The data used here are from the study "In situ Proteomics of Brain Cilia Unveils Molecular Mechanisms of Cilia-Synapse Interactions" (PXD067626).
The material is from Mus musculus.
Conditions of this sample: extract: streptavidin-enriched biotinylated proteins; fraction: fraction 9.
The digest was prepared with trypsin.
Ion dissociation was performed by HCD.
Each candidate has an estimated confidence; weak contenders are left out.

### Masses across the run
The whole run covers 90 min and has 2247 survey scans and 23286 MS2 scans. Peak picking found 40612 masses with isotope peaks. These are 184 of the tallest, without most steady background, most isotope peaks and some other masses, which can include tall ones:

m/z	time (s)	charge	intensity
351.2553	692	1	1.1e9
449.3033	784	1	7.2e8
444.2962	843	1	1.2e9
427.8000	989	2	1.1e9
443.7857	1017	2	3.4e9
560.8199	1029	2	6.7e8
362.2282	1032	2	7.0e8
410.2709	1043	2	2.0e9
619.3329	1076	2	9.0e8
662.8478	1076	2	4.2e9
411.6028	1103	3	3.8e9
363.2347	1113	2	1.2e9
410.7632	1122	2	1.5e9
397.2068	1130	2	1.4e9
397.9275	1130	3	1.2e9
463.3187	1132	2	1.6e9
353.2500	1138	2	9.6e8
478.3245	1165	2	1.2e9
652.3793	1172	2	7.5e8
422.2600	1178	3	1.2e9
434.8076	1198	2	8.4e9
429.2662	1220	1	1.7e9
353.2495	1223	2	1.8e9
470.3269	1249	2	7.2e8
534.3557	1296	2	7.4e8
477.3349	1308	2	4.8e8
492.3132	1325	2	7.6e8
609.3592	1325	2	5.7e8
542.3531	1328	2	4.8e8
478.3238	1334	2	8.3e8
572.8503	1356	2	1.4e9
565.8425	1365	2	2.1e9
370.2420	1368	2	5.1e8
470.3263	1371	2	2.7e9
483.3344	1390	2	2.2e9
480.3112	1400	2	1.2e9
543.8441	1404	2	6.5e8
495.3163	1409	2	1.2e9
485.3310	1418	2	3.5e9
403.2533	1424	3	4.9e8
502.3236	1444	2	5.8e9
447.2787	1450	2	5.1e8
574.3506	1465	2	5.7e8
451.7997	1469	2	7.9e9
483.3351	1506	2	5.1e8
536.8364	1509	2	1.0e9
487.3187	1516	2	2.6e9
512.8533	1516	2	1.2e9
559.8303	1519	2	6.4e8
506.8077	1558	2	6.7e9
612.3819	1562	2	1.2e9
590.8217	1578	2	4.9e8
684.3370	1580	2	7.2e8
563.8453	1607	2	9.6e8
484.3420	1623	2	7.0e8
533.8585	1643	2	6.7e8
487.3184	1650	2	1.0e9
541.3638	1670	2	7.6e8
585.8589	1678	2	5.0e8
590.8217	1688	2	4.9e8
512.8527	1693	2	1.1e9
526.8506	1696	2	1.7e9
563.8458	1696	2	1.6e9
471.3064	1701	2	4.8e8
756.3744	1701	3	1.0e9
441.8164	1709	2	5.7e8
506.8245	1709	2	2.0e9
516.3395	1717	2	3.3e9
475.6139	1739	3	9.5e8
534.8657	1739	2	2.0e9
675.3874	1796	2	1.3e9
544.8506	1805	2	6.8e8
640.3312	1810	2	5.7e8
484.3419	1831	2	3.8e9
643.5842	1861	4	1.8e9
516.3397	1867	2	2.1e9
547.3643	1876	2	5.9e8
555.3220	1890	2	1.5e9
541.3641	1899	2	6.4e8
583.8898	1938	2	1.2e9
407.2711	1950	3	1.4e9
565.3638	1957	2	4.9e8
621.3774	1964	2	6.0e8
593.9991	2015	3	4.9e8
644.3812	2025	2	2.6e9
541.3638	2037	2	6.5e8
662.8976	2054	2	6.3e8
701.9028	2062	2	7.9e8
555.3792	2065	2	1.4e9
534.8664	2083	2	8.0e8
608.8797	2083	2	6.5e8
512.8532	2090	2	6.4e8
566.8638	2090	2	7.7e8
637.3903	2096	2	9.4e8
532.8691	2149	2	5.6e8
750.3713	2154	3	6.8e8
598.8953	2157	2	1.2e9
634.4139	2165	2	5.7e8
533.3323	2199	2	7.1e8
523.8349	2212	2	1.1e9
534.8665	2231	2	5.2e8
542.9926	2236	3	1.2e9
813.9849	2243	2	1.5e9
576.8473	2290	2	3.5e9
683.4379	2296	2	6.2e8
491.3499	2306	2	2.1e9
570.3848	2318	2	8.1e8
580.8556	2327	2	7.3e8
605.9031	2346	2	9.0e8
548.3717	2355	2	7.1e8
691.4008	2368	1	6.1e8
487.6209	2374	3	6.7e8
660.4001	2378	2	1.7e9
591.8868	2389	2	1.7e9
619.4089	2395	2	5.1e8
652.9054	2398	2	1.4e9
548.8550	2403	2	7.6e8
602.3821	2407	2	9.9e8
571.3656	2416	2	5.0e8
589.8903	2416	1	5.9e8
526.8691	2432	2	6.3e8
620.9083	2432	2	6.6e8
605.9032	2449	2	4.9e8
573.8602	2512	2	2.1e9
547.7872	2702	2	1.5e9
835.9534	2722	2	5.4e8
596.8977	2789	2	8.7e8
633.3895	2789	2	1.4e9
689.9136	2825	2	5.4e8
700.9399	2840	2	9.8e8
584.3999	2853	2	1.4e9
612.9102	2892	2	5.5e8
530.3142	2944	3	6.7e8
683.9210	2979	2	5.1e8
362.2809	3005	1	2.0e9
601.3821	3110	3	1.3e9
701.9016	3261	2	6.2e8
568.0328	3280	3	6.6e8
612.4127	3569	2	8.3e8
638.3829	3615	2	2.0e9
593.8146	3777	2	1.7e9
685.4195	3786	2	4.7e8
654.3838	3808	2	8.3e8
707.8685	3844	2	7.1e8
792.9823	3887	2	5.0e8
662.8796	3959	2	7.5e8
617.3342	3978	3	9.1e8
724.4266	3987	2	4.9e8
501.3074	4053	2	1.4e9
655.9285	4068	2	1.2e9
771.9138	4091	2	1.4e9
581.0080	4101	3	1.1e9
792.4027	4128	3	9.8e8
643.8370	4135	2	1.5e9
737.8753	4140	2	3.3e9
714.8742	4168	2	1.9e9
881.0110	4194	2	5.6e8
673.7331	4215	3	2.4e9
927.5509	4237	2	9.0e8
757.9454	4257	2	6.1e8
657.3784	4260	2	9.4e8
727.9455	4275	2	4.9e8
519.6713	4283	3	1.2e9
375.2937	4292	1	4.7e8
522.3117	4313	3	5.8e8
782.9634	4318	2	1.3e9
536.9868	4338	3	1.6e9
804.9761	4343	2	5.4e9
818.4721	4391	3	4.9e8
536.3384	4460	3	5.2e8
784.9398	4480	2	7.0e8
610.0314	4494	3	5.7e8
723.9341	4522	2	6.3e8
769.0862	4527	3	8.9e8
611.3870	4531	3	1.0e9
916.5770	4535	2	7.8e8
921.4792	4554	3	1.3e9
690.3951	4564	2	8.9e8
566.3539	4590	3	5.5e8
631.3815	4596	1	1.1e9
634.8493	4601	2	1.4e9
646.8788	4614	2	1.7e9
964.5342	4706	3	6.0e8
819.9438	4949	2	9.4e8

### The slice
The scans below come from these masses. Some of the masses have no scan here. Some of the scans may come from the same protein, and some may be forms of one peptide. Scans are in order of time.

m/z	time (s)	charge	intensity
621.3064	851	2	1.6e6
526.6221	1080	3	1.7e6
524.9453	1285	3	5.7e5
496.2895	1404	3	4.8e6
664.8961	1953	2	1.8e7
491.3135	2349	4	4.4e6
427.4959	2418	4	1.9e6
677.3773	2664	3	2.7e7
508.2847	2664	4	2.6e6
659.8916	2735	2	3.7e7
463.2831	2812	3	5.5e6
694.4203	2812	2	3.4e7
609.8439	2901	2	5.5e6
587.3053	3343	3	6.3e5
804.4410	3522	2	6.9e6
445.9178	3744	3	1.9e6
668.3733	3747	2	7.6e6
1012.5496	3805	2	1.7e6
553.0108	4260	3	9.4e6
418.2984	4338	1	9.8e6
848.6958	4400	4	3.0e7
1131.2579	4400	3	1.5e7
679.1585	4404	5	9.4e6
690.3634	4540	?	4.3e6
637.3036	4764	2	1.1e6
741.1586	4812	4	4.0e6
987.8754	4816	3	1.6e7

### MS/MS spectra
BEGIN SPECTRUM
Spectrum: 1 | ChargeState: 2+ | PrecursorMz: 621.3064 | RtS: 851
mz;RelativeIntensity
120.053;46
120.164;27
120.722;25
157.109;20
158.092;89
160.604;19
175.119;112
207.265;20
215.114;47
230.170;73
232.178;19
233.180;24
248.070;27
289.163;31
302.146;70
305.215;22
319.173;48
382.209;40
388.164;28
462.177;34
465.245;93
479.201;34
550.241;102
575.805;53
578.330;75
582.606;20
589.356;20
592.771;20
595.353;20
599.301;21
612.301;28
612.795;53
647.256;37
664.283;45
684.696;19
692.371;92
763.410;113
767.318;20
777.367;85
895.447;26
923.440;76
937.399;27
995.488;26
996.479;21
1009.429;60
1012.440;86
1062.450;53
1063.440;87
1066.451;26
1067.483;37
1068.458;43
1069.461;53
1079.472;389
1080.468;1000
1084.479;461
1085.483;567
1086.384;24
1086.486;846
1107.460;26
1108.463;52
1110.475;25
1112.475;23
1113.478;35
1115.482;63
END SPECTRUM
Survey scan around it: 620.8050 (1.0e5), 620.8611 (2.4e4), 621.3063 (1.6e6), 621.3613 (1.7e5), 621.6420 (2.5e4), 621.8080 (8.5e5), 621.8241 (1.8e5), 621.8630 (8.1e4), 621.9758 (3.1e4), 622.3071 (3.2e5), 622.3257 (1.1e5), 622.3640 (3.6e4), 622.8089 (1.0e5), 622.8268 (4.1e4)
Ions assigned:
763.410 → b4
175.119 → y1
550.241 → y5
465.245 → b1
692.371 → b3
158.092 → y1-NH3
777.367 → y7
923.440 → b5
578.330 → b2
302.146 → y3-NH3
612.795 → parent-NH3++
319.173 → y3
215.114 → y2-NH3
664.283 → y6
647.256 → y6-NH3
479.201 → y4
462.177 → y4-NH3
612.301 → parent-H2O++
895.447 → a5
305.215 → cleaved tag
157.109 → y1-H2O
Candidate peptides:
1. (+304.21)-C(+57.02)LNAC(+57.02)SGR [99%]
Source protein: Tenascin-R (Tnr, Q8BYI9)

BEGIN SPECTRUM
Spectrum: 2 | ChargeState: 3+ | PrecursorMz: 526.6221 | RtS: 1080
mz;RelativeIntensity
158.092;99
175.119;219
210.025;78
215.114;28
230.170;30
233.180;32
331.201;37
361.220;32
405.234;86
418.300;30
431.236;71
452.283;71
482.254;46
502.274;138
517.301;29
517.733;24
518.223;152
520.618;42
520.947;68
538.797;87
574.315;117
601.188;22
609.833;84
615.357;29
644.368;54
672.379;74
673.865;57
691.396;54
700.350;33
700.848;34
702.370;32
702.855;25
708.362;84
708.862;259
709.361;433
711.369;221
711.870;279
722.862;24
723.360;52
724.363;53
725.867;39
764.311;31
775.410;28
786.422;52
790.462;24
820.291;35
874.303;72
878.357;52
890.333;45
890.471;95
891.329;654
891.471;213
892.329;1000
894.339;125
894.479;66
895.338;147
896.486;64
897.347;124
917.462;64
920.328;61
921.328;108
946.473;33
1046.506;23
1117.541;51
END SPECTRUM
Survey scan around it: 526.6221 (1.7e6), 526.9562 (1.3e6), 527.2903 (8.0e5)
Ions assigned:
175.119 → y1
502.274 → y5
574.315 → b8++
158.092 → y1-NH3
538.797 → b7++
609.833 → b9++
672.379 → y7
431.236 → y4
520.947 → parent-NH3+++
917.462 → y9
673.865 → b10++
644.368 → b3-NH3
786.422 → y8
1117.541 → y11
482.254 → b6++
520.618 → parent-H2O+++
331.201 → b3++
946.473 → b6-NH3
702.370 → b11++
615.357 → y6
215.114 → y2-NH3
775.410 → b4-NH3
1046.506 → y10
Candidate peptides:
1. (+304.21)-RAEMNGLAAQGR [99%]
Source protein: Fructose-bisphosphate aldolase C (Aldoc, P05063)

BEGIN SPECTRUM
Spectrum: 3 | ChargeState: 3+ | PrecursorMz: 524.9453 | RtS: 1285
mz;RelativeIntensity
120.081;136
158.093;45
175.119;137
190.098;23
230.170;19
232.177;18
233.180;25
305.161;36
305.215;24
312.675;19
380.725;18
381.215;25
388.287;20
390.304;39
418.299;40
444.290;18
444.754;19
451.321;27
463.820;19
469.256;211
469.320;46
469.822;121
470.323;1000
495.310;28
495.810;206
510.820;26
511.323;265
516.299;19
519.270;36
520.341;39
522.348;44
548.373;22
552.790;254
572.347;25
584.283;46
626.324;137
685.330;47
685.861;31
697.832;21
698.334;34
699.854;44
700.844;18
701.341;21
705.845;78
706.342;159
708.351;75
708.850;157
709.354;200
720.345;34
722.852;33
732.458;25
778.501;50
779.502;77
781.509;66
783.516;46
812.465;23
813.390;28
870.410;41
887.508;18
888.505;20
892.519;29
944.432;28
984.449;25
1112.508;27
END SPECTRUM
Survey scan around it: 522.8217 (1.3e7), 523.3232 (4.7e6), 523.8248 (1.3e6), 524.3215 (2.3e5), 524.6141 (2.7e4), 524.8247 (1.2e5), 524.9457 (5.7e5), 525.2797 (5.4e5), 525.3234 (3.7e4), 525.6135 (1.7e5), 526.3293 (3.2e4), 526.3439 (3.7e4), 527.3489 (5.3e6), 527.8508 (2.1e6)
Ions assigned:
552.790 → b7++
469.256 → y3
175.119 → y1
626.324 → b8++
120.081 → immonium F
685.330 → y5
584.283 → y4
158.093 → y1-NH3
699.854 → b9++
870.410 → y7
519.270 → parent-NH3+++
305.161 → y2-NH3
813.390 → y6
1112.508 → y9
984.449 → y8
572.347 → b2-NH3
305.215 → cleaved tag
888.505 → b5
444.754 → b5++
380.725 → b4++
Candidate peptides:
1. (+304.21)-RQNGQTDFFR [99%]
Source protein: Tenascin-R (Tnr, Q8BYI9)

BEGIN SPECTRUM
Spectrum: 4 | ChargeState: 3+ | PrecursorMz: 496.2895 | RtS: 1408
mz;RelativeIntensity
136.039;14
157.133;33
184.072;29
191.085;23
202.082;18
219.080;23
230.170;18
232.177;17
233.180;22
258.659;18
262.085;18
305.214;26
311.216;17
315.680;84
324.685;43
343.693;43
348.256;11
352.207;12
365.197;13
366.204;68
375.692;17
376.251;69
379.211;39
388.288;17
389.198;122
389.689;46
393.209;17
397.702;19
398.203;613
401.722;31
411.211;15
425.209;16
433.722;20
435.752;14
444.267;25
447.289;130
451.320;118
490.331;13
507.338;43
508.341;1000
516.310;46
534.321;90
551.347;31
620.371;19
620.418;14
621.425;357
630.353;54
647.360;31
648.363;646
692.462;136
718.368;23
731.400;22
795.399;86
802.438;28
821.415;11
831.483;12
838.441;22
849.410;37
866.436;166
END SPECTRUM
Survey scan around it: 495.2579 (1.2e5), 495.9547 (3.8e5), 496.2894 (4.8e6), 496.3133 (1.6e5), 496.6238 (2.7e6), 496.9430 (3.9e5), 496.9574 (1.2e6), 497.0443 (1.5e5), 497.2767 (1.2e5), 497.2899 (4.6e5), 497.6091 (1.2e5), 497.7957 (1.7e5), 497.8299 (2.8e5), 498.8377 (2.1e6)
Ions assigned:
508.341 → y2
648.363 → b4
621.425 → y3
866.436 → b6
692.462 → y4
447.289 → b2
451.320 → y1
534.321 → b3
795.399 → b5
376.251 → b1
630.353 → b4-H2O
516.310 → b3-H2O
849.410 → b6-NH3
184.072 → int SN-H2O
802.438 → b6-CH4SO
305.214 → cleaved tag
191.085 → int M(+15.99)A-CO
219.080 → int M(+15.99)A
838.441 → a6
731.400 → b5-CH4SO
620.371 → a4
202.082 → int SN
262.085 → int NM(+15.99)
311.216 → y3++
490.331 → y2-H2O
348.256 → a1
Candidate peptides:
1. (+304.21)-AASNM(+15.99)ALGK(+304.21) [99%]
Source protein: Serine/threonine-protein phosphatase 5 (Ppp5c, Q60676)

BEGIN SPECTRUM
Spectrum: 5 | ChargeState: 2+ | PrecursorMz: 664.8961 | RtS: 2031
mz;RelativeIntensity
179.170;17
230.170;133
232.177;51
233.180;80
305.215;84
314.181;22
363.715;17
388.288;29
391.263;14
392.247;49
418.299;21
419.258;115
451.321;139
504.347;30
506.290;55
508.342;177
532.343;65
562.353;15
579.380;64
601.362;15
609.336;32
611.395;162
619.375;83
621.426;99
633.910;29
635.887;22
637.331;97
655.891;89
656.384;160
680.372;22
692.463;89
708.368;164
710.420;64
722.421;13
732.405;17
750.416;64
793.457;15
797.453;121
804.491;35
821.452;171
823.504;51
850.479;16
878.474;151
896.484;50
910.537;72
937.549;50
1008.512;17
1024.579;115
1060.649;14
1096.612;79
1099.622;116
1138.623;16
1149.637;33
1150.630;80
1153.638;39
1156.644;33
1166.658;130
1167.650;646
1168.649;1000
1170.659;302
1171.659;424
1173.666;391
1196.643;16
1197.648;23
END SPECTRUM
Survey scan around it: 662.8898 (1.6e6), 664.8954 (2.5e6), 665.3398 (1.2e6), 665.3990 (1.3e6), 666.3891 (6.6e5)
Against scan 4, this peptide measures about 158.07 Da lighter. Recurring here: scan 4's y1, y2, y3 and y4. Moved by the same mass: that scan's b5 to 637.331 (b3 here), b6 to 708.368 (b4 here).
Ions assigned:
508.342 → y2
821.452 → b5
708.368 → b4
656.384 → parent-NH3++
878.474 → b6
451.321 → y1
621.426 → y3
637.331 → b3
692.463 → y4
655.891 → parent-H2O++
305.215 → cleaved tag
506.290 → b2
823.504 → y5
937.549 → y6
392.247 → b1
609.336 → a3
680.372 → a4
850.479 → a6
793.457 → a5
Candidate peptides:
1. (+304.21)-SNMALGK(+304.21) [99%]
Source protein: Serine/threonine-protein phosphatase 5 (Ppp5c, Q60676)

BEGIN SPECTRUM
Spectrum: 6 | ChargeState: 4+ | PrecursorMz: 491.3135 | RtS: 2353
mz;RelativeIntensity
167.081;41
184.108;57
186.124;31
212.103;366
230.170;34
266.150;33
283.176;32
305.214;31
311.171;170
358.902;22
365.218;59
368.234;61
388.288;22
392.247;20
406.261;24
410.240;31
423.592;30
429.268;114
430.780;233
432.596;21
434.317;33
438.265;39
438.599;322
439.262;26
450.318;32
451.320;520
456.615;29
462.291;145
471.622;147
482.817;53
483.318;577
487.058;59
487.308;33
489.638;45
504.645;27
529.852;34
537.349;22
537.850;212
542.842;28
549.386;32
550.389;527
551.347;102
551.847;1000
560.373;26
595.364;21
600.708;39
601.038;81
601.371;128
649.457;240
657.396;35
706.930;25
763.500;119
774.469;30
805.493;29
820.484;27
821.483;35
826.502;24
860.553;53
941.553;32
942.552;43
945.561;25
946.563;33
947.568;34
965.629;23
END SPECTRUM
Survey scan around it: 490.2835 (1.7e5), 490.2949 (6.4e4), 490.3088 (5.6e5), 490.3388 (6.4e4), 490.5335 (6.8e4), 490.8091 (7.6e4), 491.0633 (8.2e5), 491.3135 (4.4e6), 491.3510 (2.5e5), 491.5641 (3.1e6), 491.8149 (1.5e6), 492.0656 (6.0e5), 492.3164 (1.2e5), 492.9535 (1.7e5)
Ions assigned:
551.847 → b4++
483.318 → b3++
550.389 → y2
451.320 → y1
212.103 → int PN
438.599 → b6+++
649.457 → y3
430.780 → y5++
311.171 → int PNV
471.622 → b7+++
763.500 → y4
368.234 → b4+++
487.058 → parent-NH3++++
184.108 → int PN-CO
860.553 → y5
657.396 → b6++
487.308 → parent-NH3++++ M+1
305.214 → cleaved tag
410.240 → int PNVV
542.842 → b4-H2O++
504.645 → b8+++
706.930 → b7++
965.629 → b3
Candidate peptides:
1. (+304.21)-K(+304.21)LDHPNVVK(+304.21) [99%]
Source protein: Calcium/calmodulin-dependent protein kinase kinase 2 (Camkk2, Q8C078)

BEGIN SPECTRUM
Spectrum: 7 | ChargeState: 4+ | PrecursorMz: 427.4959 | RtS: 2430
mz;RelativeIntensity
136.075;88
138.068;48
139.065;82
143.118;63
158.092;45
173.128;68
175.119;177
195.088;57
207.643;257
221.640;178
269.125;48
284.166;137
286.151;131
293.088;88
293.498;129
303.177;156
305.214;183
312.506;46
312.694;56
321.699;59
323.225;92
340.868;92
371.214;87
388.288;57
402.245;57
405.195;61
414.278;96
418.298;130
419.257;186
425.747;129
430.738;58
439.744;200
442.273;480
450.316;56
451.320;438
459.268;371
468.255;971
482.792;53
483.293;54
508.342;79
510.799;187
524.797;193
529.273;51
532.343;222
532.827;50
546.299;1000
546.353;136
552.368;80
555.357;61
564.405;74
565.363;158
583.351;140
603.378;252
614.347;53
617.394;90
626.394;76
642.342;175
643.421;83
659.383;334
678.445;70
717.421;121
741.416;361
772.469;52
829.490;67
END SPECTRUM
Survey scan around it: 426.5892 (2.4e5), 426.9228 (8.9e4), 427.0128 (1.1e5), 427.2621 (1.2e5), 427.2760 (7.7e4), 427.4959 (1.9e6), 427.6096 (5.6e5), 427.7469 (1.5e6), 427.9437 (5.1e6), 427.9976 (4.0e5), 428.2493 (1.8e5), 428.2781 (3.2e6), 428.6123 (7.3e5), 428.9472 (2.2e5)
Ions assigned:
546.299 → y5
468.255 → b6++
442.273 → b1
459.268 → y4
741.416 → b4
659.383 → y6
439.744 → b5++
524.797 → b7++
305.214 → cleaved tag
221.640 → b1++
175.119 → y1
303.177 → y2
286.151 → y2-NH3
293.498 → b5+++
414.278 → a1
371.214 → b4++
626.394 → b3
829.490 → y8
555.357 → b2
430.738 → b5-H2O++
195.088 → int HG
402.245 → y3
772.469 → y7
529.273 → y5-NH3
312.506 → b6+++
158.092 → y1-NH3
Candidate peptides:
1. (+304.21)-HLADHGLLSGVQR [99%]
Source protein: Small ribosomal subunit protein uS14m (Mrps14, Q9CR88)

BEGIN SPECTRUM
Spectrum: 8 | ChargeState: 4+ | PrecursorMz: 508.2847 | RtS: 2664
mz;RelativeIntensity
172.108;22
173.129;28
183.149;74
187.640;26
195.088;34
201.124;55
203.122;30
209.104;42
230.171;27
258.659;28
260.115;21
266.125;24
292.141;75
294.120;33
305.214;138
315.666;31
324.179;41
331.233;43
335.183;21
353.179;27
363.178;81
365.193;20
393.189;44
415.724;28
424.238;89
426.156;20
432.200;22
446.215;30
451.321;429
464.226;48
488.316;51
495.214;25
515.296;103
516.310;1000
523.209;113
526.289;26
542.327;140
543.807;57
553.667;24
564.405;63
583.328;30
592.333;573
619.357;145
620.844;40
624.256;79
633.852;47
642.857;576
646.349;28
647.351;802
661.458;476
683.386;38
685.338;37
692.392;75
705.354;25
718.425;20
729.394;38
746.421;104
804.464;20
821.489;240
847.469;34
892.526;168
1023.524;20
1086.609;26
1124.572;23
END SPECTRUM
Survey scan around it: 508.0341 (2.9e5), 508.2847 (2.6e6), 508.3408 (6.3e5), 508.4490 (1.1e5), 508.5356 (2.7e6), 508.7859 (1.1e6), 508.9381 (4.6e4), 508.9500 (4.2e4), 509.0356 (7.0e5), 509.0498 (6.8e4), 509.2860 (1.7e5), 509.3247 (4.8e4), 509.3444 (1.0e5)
Ions assigned:
516.310 → b2
647.351 → b3
642.857 → y9++
592.333 → y8++
661.458 → y3
451.321 → y1
821.489 → y4
892.526 → y5
619.357 → a3
305.214 → cleaved tag
523.209 → int PGHAC(+57.02)
746.421 → b4
515.296 → y6++
363.178 → int PGHA
292.141 → int PGH
692.392 → y10++
564.405 → y2
543.807 → y7++
201.124 → int VT
488.316 → a2
633.852 → y9-H2O++
393.189 → int TPGH
331.233 → y3++
209.104 → int HA
683.386 → y10-H2O++
729.394 → b4-NH3
685.338 → b10++
195.088 → int GH
847.469 → b5
173.129 → int VT-CO
1086.609 → y7
266.125 → int GHA
426.156 → int GHAC(+57.02)
718.425 → a4
804.464 → y4-NH3
Candidate peptides:
1. (+304.21)-PNMVTPGHAC(+57.02)PIK(+304.21) [99%]
Source protein: Fructose-bisphosphate aldolase C (Aldoc, P05063)

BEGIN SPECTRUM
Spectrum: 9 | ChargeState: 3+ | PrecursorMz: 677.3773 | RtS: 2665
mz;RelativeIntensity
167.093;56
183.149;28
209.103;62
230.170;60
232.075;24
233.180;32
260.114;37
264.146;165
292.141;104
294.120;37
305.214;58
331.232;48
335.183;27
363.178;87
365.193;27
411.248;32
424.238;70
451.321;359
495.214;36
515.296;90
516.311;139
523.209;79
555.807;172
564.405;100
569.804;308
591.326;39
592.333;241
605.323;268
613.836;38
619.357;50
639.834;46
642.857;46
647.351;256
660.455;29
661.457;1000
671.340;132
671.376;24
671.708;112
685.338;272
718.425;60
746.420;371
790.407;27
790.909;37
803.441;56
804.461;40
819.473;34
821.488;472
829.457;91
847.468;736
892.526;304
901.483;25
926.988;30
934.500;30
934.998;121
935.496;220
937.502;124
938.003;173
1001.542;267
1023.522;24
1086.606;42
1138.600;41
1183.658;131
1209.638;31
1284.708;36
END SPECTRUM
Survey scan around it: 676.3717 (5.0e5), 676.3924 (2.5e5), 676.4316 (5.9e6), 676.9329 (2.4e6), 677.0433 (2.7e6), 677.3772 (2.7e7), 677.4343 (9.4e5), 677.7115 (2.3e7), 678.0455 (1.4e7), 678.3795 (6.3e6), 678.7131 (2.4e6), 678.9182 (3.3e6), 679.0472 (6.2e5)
The same neutral mass as scan 8, in a different charge state and at about the same time. Shared peaks include scan 8's y3, y3++, y4, y5, y6++, y7, y8++ and y9++.
Ions assigned:
661.457 → y3
847.468 → b5
821.488 → y4
746.420 → b4
451.321 → y1
569.804 → b8++
892.526 → y5
685.338 → b10++
605.323 → b9++
1001.542 → b7
647.351 → b3
592.333 → y8++
516.311 → b2
1183.658 → y8
671.708 → parent-NH3+++
292.141 → int PGH
564.405 → y2
829.457 → b5-H2O
515.296 → y6++
363.178 → int PGHA
523.209 → int PGHAC(+57.02)
209.103 → int HA
718.425 → a4
305.214 → cleaved tag
619.357 → a3
331.232 → y3++
642.857 → y9++
1086.606 → y7
1138.600 → b8
804.461 → y4-NH3
790.909 → b12++ M+1
1284.708 → y9
819.473 → a5
411.248 → y4++
1209.638 → b9
790.407 → b12++
671.376 → parent-H2O+++
232.075 → int AC(+57.02)
Candidate peptides:
1. (+304.21)-PNMVTPGHAC(+57.02)PIK(+304.21) [99%]
Source protein: Fructose-bisphosphate aldolase C (Aldoc, P05063)

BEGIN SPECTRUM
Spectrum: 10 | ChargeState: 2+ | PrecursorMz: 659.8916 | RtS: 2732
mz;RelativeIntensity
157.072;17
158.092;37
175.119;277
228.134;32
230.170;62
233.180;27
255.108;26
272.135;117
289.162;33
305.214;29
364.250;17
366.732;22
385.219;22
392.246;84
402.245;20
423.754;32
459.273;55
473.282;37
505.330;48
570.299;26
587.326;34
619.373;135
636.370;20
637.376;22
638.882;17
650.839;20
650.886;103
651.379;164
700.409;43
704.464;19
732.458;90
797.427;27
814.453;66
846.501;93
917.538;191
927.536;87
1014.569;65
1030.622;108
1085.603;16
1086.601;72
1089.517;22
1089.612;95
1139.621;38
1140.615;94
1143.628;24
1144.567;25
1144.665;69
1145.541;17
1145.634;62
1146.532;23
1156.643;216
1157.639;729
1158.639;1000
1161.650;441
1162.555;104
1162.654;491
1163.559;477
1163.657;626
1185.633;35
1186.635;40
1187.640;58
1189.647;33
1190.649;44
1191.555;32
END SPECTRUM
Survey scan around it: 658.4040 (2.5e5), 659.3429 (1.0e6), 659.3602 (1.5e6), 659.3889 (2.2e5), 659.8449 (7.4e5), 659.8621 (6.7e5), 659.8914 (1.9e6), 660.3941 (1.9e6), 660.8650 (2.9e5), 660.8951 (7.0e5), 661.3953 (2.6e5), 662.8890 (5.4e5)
Ions assigned:
175.119 → y1
917.538 → b6
651.379 → parent-NH3++
619.373 → b3
272.135 → y2-NH3
1030.622 → b7
650.886 → parent-H2O++
846.501 → b5
732.458 → b4
927.536 → y8
392.246 → b1
1144.665 → b8
814.453 → y7
505.330 → b2
700.409 → y6
158.092 → y1-NH3
473.282 → y4
587.326 → y5
289.162 → y2
305.214 → cleaved tag
797.427 → y7-NH3
570.299 → y5-NH3
385.219 → y3-NH3
402.245 → y3
704.464 → a4
364.250 → a1
Candidate peptides:
1. (+304.21)-SLNLNAINR [99%]
Source protein: Fructose-bisphosphate aldolase C (Aldoc, P05063)

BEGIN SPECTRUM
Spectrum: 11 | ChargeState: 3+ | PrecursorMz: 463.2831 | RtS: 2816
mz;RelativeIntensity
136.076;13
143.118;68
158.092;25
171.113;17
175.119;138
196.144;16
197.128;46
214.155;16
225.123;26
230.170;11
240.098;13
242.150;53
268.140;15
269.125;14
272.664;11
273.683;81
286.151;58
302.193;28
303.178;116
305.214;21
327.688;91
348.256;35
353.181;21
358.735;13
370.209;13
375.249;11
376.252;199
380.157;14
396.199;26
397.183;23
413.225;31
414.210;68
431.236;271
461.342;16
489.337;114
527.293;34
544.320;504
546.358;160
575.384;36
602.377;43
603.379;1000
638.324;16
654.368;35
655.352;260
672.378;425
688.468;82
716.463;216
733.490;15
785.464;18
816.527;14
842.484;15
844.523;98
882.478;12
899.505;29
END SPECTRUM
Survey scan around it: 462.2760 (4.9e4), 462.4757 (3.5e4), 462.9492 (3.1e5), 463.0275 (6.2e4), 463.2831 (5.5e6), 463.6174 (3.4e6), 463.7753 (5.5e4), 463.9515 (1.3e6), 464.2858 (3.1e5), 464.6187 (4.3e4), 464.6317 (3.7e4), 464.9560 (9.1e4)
Ions assigned:
603.379 → b4
544.320 → y4
672.378 → y5
431.236 → y3
655.352 → y5-NH3
716.463 → b5
376.252 → b1
546.358 → b3
175.119 → y1
303.178 → y2
489.337 → b2
844.523 → b6
688.468 → a5
414.210 → y3-NH3
143.118 → int LG-CO
286.151 → y2-NH3
242.150 → int LQ
575.384 → a4
348.256 → a1
527.293 → y4-NH3
413.225 → y3-H2O
899.505 → y8
158.092 → y1-NH3
305.214 → cleaved tag
785.464 → y6
171.113 → int LG
214.155 → int LQ-CO
461.342 → a2
842.484 → y7
816.527 → a6
370.209 → int QLQ
882.478 → y8-NH3
272.664 → y4++
Candidate peptides:
1. (+304.21)-ALGGLQLQQR [99%]
Source protein: Tenascin-R (Tnr, Q8BYI9)

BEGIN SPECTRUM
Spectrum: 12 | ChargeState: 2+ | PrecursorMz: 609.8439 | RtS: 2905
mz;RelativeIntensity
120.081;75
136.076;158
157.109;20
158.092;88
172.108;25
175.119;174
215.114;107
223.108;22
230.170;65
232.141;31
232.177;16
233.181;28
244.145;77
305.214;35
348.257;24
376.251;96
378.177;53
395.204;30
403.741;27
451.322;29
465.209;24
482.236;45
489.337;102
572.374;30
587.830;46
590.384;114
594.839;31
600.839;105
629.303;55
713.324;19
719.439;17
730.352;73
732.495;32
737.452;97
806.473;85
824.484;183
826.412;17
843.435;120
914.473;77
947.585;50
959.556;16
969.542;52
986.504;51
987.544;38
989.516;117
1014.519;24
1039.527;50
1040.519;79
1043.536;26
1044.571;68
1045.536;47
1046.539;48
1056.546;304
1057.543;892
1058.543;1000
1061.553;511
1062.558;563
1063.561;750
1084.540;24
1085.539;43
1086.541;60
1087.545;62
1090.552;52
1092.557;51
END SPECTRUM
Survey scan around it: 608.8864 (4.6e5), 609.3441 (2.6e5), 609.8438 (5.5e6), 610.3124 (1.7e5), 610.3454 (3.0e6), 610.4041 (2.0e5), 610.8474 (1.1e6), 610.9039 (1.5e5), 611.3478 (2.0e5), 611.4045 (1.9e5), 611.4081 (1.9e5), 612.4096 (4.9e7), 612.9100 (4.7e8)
Ions assigned:
824.484 → b5
175.119 → y1
136.076 → immonium Y
843.435 → y7
590.384 → b3
215.114 → y2-NH3
600.839 → parent-H2O++
489.337 → b2
737.452 → b4
376.251 → b1
158.092 → y1-NH3
806.473 → b5-H2O
120.081 → immonium F
730.352 → y6
1044.571 → b7
629.303 → y5
378.177 → y3-NH3
969.542 → b6-H2O
482.236 → y4
987.544 → b6
305.214 → cleaved tag
232.141 → y2
395.204 → y3
572.374 → b3-H2O
348.257 → a1
465.209 → y4-NH3
157.109 → y1-H2O
713.324 → y6-NH3
826.412 → y7-NH3
719.439 → b4-H2O
959.556 → a6
Candidate peptides:
1. (+304.21)-ALTFSYGR [99%]
Source protein: Fructose-bisphosphate aldolase C (Aldoc, P05063) (or a close relative)

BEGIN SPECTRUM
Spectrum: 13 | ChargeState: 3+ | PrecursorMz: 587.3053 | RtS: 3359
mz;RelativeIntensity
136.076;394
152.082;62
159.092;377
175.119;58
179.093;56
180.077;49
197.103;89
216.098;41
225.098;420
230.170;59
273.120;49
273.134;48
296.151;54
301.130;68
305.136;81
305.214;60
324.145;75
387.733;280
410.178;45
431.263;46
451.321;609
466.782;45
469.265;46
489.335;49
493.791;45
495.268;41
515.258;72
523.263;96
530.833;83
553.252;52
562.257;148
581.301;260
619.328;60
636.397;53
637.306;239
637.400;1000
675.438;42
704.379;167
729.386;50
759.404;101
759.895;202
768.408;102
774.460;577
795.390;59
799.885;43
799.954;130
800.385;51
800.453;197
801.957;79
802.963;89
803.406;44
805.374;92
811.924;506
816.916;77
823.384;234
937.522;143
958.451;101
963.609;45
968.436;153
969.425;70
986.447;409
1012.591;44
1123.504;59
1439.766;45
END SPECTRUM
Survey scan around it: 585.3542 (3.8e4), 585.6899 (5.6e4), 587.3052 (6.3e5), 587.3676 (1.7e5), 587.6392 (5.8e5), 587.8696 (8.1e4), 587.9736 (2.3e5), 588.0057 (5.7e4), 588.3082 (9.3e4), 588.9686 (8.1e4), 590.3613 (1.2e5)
Ions assigned:
637.400 → y2
451.321 → y1
774.460 → y3
811.924 → y10++
225.098 → b2
986.447 → b8
136.076 → immonium Y
159.092 → immonium W
387.733 → y3++
581.301 → parent-H2O+++
637.306 → b6
823.384 → b7
759.895 → y9-NH3++
704.379 → y8++
968.436 → b8-H2O
562.257 → b9++
937.522 → y4
768.408 → y9++
958.451 → a8
523.263 → b5
805.374 → b7-H2O
197.103 → a2
324.145 → int HW
969.425 → b8-NH3
301.130 → int NW
305.214 → cleaved tag
619.328 → y6++
1123.504 → b9
795.390 → a7
296.151 → int HW-CO
553.252 → b9-H2O++
273.120 → int SQG
273.134 → int NW-CO
469.265 → y4++
410.178 → b4
803.406 → y10-NH3++
216.098 → int SQ
495.268 → a5
Candidate peptides:
1. HSQGINWYHWK(+304.21) [99%]
Source protein: Tenascin-R (Tnr, Q8BYI9)

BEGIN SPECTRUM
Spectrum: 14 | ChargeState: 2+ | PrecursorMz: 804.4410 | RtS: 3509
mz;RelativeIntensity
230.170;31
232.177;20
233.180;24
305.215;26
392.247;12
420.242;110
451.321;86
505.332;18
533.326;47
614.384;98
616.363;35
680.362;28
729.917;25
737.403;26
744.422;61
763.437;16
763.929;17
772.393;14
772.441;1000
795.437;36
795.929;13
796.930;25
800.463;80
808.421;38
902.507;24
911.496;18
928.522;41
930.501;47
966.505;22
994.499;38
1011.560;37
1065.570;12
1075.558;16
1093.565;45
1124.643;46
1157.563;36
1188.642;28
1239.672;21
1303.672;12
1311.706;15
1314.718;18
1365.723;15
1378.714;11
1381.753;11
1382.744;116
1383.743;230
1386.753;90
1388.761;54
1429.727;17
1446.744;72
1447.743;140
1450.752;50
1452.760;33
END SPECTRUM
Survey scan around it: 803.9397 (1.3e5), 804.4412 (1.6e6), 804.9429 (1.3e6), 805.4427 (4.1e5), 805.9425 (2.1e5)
Ions assigned:
772.441 → parent-CH4SO++
420.242 → b1
614.384 → y2
451.321 → y1
800.463 → y3
744.422 → b4-CH4SO
930.501 → b5-CH4SO
533.326 → b2
1124.643 → y6-CH4SO
1093.565 → b6-CH4SO
928.522 → y4
994.499 → b5
808.421 → b4
1011.560 → y5-CH4SO
795.437 → parent-H2O++
1157.563 → b6
616.363 → b3-CH4SO
680.362 → b3
1188.642 → y6
305.215 → cleaved tag
966.505 → a5
911.496 → y4-NH3
505.332 → a2
1075.558 → y5
795.929 → parent-NH3++
392.247 → a1
Candidate peptides:
1. (+304.21)-DLM(+15.99)QWYK(+304.21) [99%]
Source protein: Serine/threonine-protein phosphatase 5 (Ppp5c, Q60676)

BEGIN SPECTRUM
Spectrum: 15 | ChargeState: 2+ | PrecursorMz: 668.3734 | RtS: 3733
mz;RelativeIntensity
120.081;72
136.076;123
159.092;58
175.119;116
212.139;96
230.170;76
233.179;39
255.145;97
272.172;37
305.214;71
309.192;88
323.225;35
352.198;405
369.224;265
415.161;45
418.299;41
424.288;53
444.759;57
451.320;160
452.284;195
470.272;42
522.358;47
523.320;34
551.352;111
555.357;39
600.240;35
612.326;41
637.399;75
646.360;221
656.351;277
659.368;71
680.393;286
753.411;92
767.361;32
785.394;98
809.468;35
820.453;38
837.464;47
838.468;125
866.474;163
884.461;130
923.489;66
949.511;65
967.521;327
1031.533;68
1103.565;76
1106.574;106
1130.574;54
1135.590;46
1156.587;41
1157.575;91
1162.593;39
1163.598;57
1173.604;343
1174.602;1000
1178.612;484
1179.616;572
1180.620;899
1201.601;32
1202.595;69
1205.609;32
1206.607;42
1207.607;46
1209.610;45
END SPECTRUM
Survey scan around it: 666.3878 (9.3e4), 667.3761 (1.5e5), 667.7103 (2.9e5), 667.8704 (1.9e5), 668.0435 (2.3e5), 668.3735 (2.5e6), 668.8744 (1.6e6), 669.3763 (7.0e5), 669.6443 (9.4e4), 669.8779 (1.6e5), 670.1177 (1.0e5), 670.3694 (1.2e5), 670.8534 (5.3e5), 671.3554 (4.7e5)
Ions assigned:
352.198 → y3-NH3
967.521 → b5
680.393 → b3
656.351 → y5
369.224 → y3
452.284 → b1
866.474 → b4
884.461 → y7
175.119 → y1
551.352 → b2
785.394 → y6
255.145 → y2-NH3
120.081 → immonium F
305.214 → cleaved tag
659.368 → parent-H2O++
949.511 → b5-H2O
159.092 → immonium W
424.288 → a1
470.272 → y4
272.172 → y2
Candidate peptides:
1. (+304.21)-FVEWTPPR [99%]
Source protein: Tenascin-R (Tnr, Q8BYI9)

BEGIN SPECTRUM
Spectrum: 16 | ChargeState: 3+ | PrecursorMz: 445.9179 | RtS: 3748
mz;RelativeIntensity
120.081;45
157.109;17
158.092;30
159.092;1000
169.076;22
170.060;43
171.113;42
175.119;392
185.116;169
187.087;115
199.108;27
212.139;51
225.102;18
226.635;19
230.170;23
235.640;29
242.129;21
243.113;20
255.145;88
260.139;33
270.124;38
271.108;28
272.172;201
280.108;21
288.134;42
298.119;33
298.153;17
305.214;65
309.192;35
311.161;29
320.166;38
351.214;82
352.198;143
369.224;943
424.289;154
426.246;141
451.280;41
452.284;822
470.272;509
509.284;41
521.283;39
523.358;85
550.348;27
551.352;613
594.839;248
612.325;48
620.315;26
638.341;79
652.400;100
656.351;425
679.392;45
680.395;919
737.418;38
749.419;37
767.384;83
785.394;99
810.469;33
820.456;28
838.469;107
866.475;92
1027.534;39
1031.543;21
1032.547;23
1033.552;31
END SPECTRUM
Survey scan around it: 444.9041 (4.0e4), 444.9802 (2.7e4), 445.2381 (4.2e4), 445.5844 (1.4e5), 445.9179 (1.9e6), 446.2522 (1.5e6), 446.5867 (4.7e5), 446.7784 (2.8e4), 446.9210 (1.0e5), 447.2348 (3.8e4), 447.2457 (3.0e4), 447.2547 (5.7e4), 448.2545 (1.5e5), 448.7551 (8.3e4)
Same neutral mass as scan 15, at another charge and at about the same time. Shared peaks include that scan's b3, b4, y1, y2, y3, y4, y5 and y6.
Ions assigned:
159.092 → immonium W
369.224 → y3
680.395 → b3
452.284 → b1
551.352 → b2
470.272 → y4
656.351 → y5
175.119 → y1
272.172 → y2
185.116 → y3++
424.289 → a1
352.198 → y3-NH3
652.400 → a3
785.394 → y6
866.475 → b4
255.145 → y2-NH3
523.358 → a2
767.384 → y6-H2O
351.214 → y3-H2O
638.341 → y5-H2O
305.214 → cleaved tag
120.081 → immonium F
288.134 → int WT
171.113 → int TP-CO
270.124 → int WT-H2O
320.166 → y5-NH3++
260.139 → int WT-CO
158.092 → y1-NH3
235.640 → y4++
199.108 → int TP
226.635 → y4-H2O++
157.109 → y1-H2O
Candidate peptides:
1. (+304.21)-FVEWTPPR [99%]
Source protein: Tenascin-R (Tnr, Q8BYI9)

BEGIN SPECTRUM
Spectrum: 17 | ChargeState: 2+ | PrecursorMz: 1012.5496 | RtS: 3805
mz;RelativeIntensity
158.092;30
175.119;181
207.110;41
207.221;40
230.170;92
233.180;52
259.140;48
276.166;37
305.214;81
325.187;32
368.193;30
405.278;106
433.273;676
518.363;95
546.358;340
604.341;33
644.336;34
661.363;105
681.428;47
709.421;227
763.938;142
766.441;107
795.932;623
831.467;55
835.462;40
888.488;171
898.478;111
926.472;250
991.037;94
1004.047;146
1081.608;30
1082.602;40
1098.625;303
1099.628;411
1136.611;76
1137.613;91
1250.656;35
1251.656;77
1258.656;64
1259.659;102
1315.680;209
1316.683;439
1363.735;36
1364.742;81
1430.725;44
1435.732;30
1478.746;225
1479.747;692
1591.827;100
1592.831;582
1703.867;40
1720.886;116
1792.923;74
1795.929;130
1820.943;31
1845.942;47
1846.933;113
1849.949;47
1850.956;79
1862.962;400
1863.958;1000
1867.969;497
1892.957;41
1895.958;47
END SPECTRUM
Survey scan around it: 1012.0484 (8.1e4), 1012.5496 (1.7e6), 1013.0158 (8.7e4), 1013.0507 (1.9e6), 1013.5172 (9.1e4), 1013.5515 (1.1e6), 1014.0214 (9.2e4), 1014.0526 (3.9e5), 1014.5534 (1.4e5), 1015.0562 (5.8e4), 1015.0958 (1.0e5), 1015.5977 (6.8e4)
Ions assigned:
433.273 → b1
1099.628 → y12 M+1
546.358 → b2
1098.625 → y12
926.472 → b5
709.421 → b3
1478.746 → y15
1315.680 → y14
175.119 → y1
888.488 → y10
898.478 → a5
766.441 → b4
405.278 → a1
661.363 → y7
1591.827 → y16
518.363 → a2
1137.613 → b7 M+1
305.214 → cleaved tag
1136.611 → b7
1258.656 → y13
831.467 → y9
259.140 → y2-NH3
681.428 → a3
1082.602 → y12-NH3 M+1
276.166 → y2
1363.735 → b10
1250.656 → b9
644.336 → y7-NH3
604.341 → y6
325.187 → int PLGG
158.092 → y1-NH3
1081.608 → y12-NH3
Candidate peptides:
1. (+304.21)-QIYGC(+57.02)PLGGIGGGTITR [99%]
Source protein: Non-lysosomal glucosylceramidase (Gba2, Q69ZF3)

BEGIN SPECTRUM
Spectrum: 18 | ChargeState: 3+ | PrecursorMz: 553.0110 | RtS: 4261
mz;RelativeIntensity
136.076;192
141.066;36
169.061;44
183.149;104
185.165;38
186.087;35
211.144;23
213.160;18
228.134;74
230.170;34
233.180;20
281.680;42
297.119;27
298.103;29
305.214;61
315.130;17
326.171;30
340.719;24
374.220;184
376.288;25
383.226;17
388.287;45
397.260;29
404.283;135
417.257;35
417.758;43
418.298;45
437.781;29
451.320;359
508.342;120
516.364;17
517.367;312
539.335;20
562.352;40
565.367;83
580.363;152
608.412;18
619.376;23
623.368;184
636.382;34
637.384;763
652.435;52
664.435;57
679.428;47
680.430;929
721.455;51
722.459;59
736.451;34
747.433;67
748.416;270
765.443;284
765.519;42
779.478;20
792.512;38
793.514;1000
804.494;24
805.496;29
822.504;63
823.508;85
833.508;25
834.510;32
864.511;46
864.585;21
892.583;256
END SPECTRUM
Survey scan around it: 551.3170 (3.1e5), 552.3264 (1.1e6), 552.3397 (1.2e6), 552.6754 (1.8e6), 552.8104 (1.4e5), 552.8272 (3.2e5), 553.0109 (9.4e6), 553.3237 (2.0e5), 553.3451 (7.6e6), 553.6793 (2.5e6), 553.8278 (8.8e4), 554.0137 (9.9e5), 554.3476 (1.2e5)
Ions assigned:
793.514 → b4
680.430 → b3
637.384 → y3
451.320 → y1
517.367 → b2
765.443 → y4
748.416 → y4-NH3
892.583 → b5
136.076 → immonium Y
374.220 → y4-H2O++
580.363 → y2
404.283 → b1
228.134 → int VQ
747.433 → y4-H2O
305.214 → cleaved tag
652.435 → a3
864.511 → y5
765.519 → a4
281.680 → y2-H2O++
562.352 → y2-H2O
185.165 → int LV-CO
186.087 → int QG
297.119 → int QGE-H2O
376.288 → a1
619.376 → y3-H2O
864.585 → a5
213.160 → int LV
315.130 → int QGE
383.226 → y4++
Candidate peptides:
1. (+304.21)-VLYLVQGEK(+304.21) [99%]
Source protein: Dynactin subunit 4 (Dctn4, Q8CBY8)

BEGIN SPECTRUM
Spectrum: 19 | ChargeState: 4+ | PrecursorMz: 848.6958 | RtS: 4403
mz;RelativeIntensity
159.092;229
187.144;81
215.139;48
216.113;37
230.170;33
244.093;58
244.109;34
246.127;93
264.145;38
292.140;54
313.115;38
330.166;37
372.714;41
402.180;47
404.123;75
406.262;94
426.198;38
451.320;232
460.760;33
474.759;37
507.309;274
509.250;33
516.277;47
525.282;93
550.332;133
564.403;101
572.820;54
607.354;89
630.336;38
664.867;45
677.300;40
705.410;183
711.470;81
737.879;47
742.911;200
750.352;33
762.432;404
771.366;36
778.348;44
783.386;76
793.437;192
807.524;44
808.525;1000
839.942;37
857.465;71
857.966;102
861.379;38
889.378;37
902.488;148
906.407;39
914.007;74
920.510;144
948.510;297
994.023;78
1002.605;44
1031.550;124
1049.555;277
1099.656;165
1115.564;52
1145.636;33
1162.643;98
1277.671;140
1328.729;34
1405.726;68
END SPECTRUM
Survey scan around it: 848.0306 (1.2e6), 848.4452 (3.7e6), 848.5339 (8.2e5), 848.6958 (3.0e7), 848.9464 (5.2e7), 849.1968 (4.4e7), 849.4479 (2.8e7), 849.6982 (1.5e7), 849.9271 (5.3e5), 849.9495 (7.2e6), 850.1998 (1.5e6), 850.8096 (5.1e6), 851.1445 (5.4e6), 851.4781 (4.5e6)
Ions assigned:
808.525 → y4
762.432 → b5
948.510 → b6
1049.555 → b7
507.309 → b2
451.320 → y1
159.092 → immonium W
742.911 → y11++
793.437 → y12++
705.410 → b4
1099.656 → y7
920.510 → a6
1277.671 → b9
550.332 → y7++
1031.550 → b7-H2O
857.966 → y13++ M+1
564.403 → y2
1162.643 → b8
406.262 → b1
607.354 → y8++
187.144 → int TL-CO
711.470 → y3
994.023 → y15++
404.123 → int DQC(+57.02)
914.007 → y14++
857.465 → y13++
1405.726 → b10
244.093 → int DQ
292.140 → int PGH
1115.564 → y17++
215.139 → int TL
402.180 → int QC(+57.02)I
664.867 → y9++
1002.605 → y6
426.198 → int VDNP
330.166 → int TLD
216.113 → int GW-CO
1328.729 → y9
244.109 → int GW
Candidate peptides:
1. (+304.21)-TTPTGWTLDQC(+57.02)IQTGVDNPGHPFIK(+304.21) [99%]
Source protein: Creatine kinase U-type, mitochondrial (Ckmt1, P30275)

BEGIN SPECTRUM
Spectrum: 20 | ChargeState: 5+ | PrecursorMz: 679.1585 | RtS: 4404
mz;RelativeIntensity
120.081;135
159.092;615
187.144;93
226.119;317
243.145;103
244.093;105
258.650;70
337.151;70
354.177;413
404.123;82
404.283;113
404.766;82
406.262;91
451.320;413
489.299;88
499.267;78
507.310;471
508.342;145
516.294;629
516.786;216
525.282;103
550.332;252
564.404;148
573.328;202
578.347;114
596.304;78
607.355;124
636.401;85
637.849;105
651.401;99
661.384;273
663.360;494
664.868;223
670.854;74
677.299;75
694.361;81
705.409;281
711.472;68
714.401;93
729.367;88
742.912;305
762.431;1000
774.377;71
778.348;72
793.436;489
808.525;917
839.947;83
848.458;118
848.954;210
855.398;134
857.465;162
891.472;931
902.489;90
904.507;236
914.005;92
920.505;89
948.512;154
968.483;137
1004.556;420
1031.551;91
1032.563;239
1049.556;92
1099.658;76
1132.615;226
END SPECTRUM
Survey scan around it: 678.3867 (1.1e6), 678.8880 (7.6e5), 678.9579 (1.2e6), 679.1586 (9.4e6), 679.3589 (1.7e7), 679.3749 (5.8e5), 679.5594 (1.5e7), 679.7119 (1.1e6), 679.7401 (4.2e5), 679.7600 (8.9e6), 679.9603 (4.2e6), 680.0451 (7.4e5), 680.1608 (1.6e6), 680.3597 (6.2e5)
Same neutral mass as scan 19, in a different charge state and at about the same time. Shared peaks include that scan's y7, y7++, y8++, y9++, y11++, y12++, y13++ and y14++.
Ions assigned:
762.431 → b5
808.525 → y4
159.092 → immonium W
793.436 → y12++
507.310 → b2
451.320 → y1
742.912 → y11++
705.409 → b4
550.332 → y7++
664.868 → y9++
848.954 → y13-NH3++
857.465 → y13++
948.512 → b6
564.404 → y2
120.081 → immonium F
607.355 → y8++
848.458 → y13-H2O++
244.093 → int DQ
714.401 → y10++
1049.556 → b7
914.005 → y14++
1031.551 → b7-H2O
406.262 → b1
489.299 → b2-H2O
404.766 → y4++
404.123 → int DQC(+57.02)
1099.658 → y7
711.472 → y3
Candidate peptides:
1. (+304.21)-TTPTGWTLDQC(+57.02)IQTGVDNPGHPFIK(+304.21) [99%]
Source protein: Creatine kinase U-type, mitochondrial (Ckmt1, P30275)

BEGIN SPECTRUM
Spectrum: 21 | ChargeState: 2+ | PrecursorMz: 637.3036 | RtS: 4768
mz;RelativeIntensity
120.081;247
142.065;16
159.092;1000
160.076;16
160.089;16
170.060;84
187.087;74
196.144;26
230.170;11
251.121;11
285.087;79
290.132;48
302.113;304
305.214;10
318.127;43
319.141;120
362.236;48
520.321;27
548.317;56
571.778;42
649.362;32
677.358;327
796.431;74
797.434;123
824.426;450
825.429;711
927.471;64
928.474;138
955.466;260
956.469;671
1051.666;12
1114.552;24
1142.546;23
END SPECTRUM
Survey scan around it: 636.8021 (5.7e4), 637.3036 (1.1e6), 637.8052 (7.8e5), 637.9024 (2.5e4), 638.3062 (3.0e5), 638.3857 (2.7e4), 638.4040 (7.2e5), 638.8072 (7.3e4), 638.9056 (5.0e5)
Ions assigned:
159.092 → immonium W
824.426 → b4
677.358 → b3
302.113 → y2-NH3
955.466 → b5
120.081 → immonium F
319.141 → y2
796.431 → a4
927.471 → a5
548.317 → b2
290.132 → int MW-CO
362.236 → b1
318.127 → int MW
649.362 → a3
520.321 → a2
305.214 → cleaved tag
Candidate peptides:
1. (+304.21)-GWEFMWN [95%]
Source protein: Creatine kinase U-type, mitochondrial (Ckmt1, P30275) (or a close relative)

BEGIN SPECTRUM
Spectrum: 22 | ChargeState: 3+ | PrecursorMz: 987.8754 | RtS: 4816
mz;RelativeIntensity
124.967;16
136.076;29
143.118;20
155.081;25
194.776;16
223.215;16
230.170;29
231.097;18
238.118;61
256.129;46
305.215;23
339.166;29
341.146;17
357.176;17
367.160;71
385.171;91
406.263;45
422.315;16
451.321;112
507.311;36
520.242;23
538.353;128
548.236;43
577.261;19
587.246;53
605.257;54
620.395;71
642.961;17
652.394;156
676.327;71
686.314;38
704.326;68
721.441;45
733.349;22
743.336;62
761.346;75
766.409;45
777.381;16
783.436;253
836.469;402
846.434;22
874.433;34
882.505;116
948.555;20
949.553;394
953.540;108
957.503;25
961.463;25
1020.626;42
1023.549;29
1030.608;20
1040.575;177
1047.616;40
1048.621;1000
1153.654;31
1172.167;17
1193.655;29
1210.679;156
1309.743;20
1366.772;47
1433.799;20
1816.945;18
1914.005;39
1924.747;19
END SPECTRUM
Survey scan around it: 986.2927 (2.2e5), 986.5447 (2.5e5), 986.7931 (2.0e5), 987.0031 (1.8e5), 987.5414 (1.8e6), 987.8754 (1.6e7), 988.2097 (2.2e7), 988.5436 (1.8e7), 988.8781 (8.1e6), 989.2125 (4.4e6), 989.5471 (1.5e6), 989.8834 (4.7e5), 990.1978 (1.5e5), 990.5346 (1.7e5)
Ions assigned:
1048.621 → b7
836.469 → b5
949.553 → b6
783.436 → y4
1040.575 → y7
652.394 → y3
1210.679 → y9
538.353 → y2
882.505 → y5
451.321 → y1
953.540 → y6
385.171 → int PGTE
620.395 → b3
238.118 → int PGT-H2O
605.257 → int PGTEYG
1366.772 → y11
256.129 → int PGT
721.441 → b4
406.263 → b1
766.409 → y4-NH3
548.236 → int PGTEY
1020.626 → a7
1914.005 → y16
507.311 → b2
1153.654 → y8
136.076 → immonium Y
1193.655 → y9-NH3
1023.549 → y7-NH3
155.081 → int PG
957.503 → y16++
305.215 → cleaved tag
1309.743 → y10
1030.608 → b7-H2O
1816.945 → y15
231.097 → int TE
Candidate peptides:
1. (+304.21)-TTLTDLVPGTEYGVGISAVMNSK(+304.21) [99%]
Source protein: Tenascin-R (Tnr, Q8BYI9)

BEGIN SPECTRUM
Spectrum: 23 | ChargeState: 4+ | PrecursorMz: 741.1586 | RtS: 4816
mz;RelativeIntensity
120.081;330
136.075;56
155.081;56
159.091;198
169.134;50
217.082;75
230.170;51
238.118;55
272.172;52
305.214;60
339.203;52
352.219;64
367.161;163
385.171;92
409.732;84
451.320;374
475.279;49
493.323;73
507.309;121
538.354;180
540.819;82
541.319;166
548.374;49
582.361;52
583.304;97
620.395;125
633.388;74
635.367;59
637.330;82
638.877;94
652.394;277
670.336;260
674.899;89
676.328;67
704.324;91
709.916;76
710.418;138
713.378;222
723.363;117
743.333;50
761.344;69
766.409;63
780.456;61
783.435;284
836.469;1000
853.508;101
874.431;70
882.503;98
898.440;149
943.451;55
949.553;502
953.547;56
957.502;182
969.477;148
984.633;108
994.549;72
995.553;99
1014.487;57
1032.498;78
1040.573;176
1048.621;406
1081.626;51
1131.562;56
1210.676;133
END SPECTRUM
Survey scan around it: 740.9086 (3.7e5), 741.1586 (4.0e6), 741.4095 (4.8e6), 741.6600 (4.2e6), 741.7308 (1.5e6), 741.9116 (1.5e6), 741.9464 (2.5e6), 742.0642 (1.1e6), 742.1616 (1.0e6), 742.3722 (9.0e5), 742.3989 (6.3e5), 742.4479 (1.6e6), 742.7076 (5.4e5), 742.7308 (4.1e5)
The same neutral mass as scan 22, in a different charge state and at about the same time. The peaks in common include that scan's y2, y3, y4, y5, y6, y7, y9 and y16++.
Ions assigned:
836.469 → b5
949.553 → b6
1048.621 → b7
451.320 → y1
783.435 → y4
652.394 → y3
957.502 → y16++
538.354 → y2
1040.573 → y7
1210.676 → y9
620.395 → b3
507.309 → b2
882.503 → y5
385.171 → int PGTE
217.082 → int TD
766.409 → y4-NH3
305.214 → cleaved tag
635.367 → y3-NH3
136.075 → immonium Y
953.547 → y6
155.081 → int PG
Candidate peptides:
1. (+304.21)-TTLTDLVPGTEYGVGISAVMNSK(+304.21) [99%]
Source protein: Tenascin-R (Tnr, Q8BYI9)

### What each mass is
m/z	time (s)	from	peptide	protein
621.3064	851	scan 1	(+304.21)-C(+57.02)LNAC(+57.02)SGR	Tnr
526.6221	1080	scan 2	(+304.21)-RAEMNGLAAQGR	Aldoc
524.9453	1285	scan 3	(+304.21)-RQNGQTDFFR	Tnr
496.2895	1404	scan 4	(+304.21)-AASNM(+15.99)ALGK(+304.21)	Ppp5c
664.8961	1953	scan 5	(+304.21)-SNMALGK(+304.21)	Ppp5c
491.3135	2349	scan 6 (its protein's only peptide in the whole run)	(+304.21)-K(+304.21)LDHPNVVK(+304.21)	Camkk2 (rests on one peptide)
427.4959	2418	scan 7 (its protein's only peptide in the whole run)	(+304.21)-HLADHGLLSGVQR	Mrps14 (rests on one peptide)
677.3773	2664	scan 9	(+304.21)-PNMVTPGHAC(+57.02)PIK(+304.21)	Aldoc
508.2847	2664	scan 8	(+304.21)-PNMVTPGHAC(+57.02)PIK(+304.21)	Aldoc
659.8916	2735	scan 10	(+304.21)-SLNLNAINR	Aldoc
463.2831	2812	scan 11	(+304.21)-ALGGLQLQQR	Tnr
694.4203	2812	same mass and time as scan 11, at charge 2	(+304.21)-ALGGLQLQQR	Tnr
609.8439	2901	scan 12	(+304.21)-ALTFSYGR	Aldoc (or a close relative)
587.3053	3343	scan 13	HSQGINWYHWK(+304.21)	Tnr
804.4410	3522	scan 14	(+304.21)-DLM(+15.99)QWYK(+304.21)	Ppp5c
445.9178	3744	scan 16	(+304.21)-FVEWTPPR	Tnr
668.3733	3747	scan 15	(+304.21)-FVEWTPPR	Tnr
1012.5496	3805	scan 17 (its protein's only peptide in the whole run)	(+304.21)-QIYGC(+57.02)PLGGIGGGTITR	Gba2 (rests on one peptide)
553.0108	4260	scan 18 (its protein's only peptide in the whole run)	(+304.21)-VLYLVQGEK(+304.21)	Dctn4 (rests on one peptide)
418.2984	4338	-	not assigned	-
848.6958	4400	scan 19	(+304.21)-TTPTGWTLDQC(+57.02)IQTGVDNPGHPFIK(+304.21)	Ckmt1
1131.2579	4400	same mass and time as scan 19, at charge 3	(+304.21)-TTPTGWTLDQC(+57.02)IQTGVDNPGHPFIK(+304.21)	Ckmt1
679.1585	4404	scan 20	(+304.21)-TTPTGWTLDQC(+57.02)IQTGVDNPGHPFIK(+304.21)	Ckmt1
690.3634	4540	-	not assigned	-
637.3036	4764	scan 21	(+304.21)-GWEFMWN	Ckmt1 (or a close relative)
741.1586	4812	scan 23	(+304.21)-TTLTDLVPGTEYGVGISAVMNSK(+304.21)	Tnr
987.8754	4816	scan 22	(+304.21)-TTLTDLVPGTEYGVGISAVMNSK(+304.21)	Tnr

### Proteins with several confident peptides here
- Scans 1, 3, 11, 13, 15, 16, 22 and 23: 6 peptides of Tenascin-R (Tnr, Q8BYI9). These scans cover residues 297-304, 363-372, 521-528, 651-673, 1183-1192 and 1317-1327 of its 1358 residues.
- Scans 2, 8, 9, 10 and 12: 4 peptides of Fructose-bisphosphate aldolase C (Aldoc, P05063). These scans cover residues 231-243, 281-289, 297-304 and 331-342 of its 363 residues. 1 of the peptides could also come from a close relative.
- Scans 4, 5 and 14: 3 peptides of Serine/threonine-protein phosphatase 5 (Ppp5c, Q60676). These scans cover residues 103-111 and 193-199 of its 499 residues.
- Scans 19, 20 and 21: 2 peptides of Creatine kinase U-type, mitochondrial (Ckmt1, P30275). These scans cover residues 80-104 and 302-308 of its 418 residues. 1 of the peptides could also come from a close relative.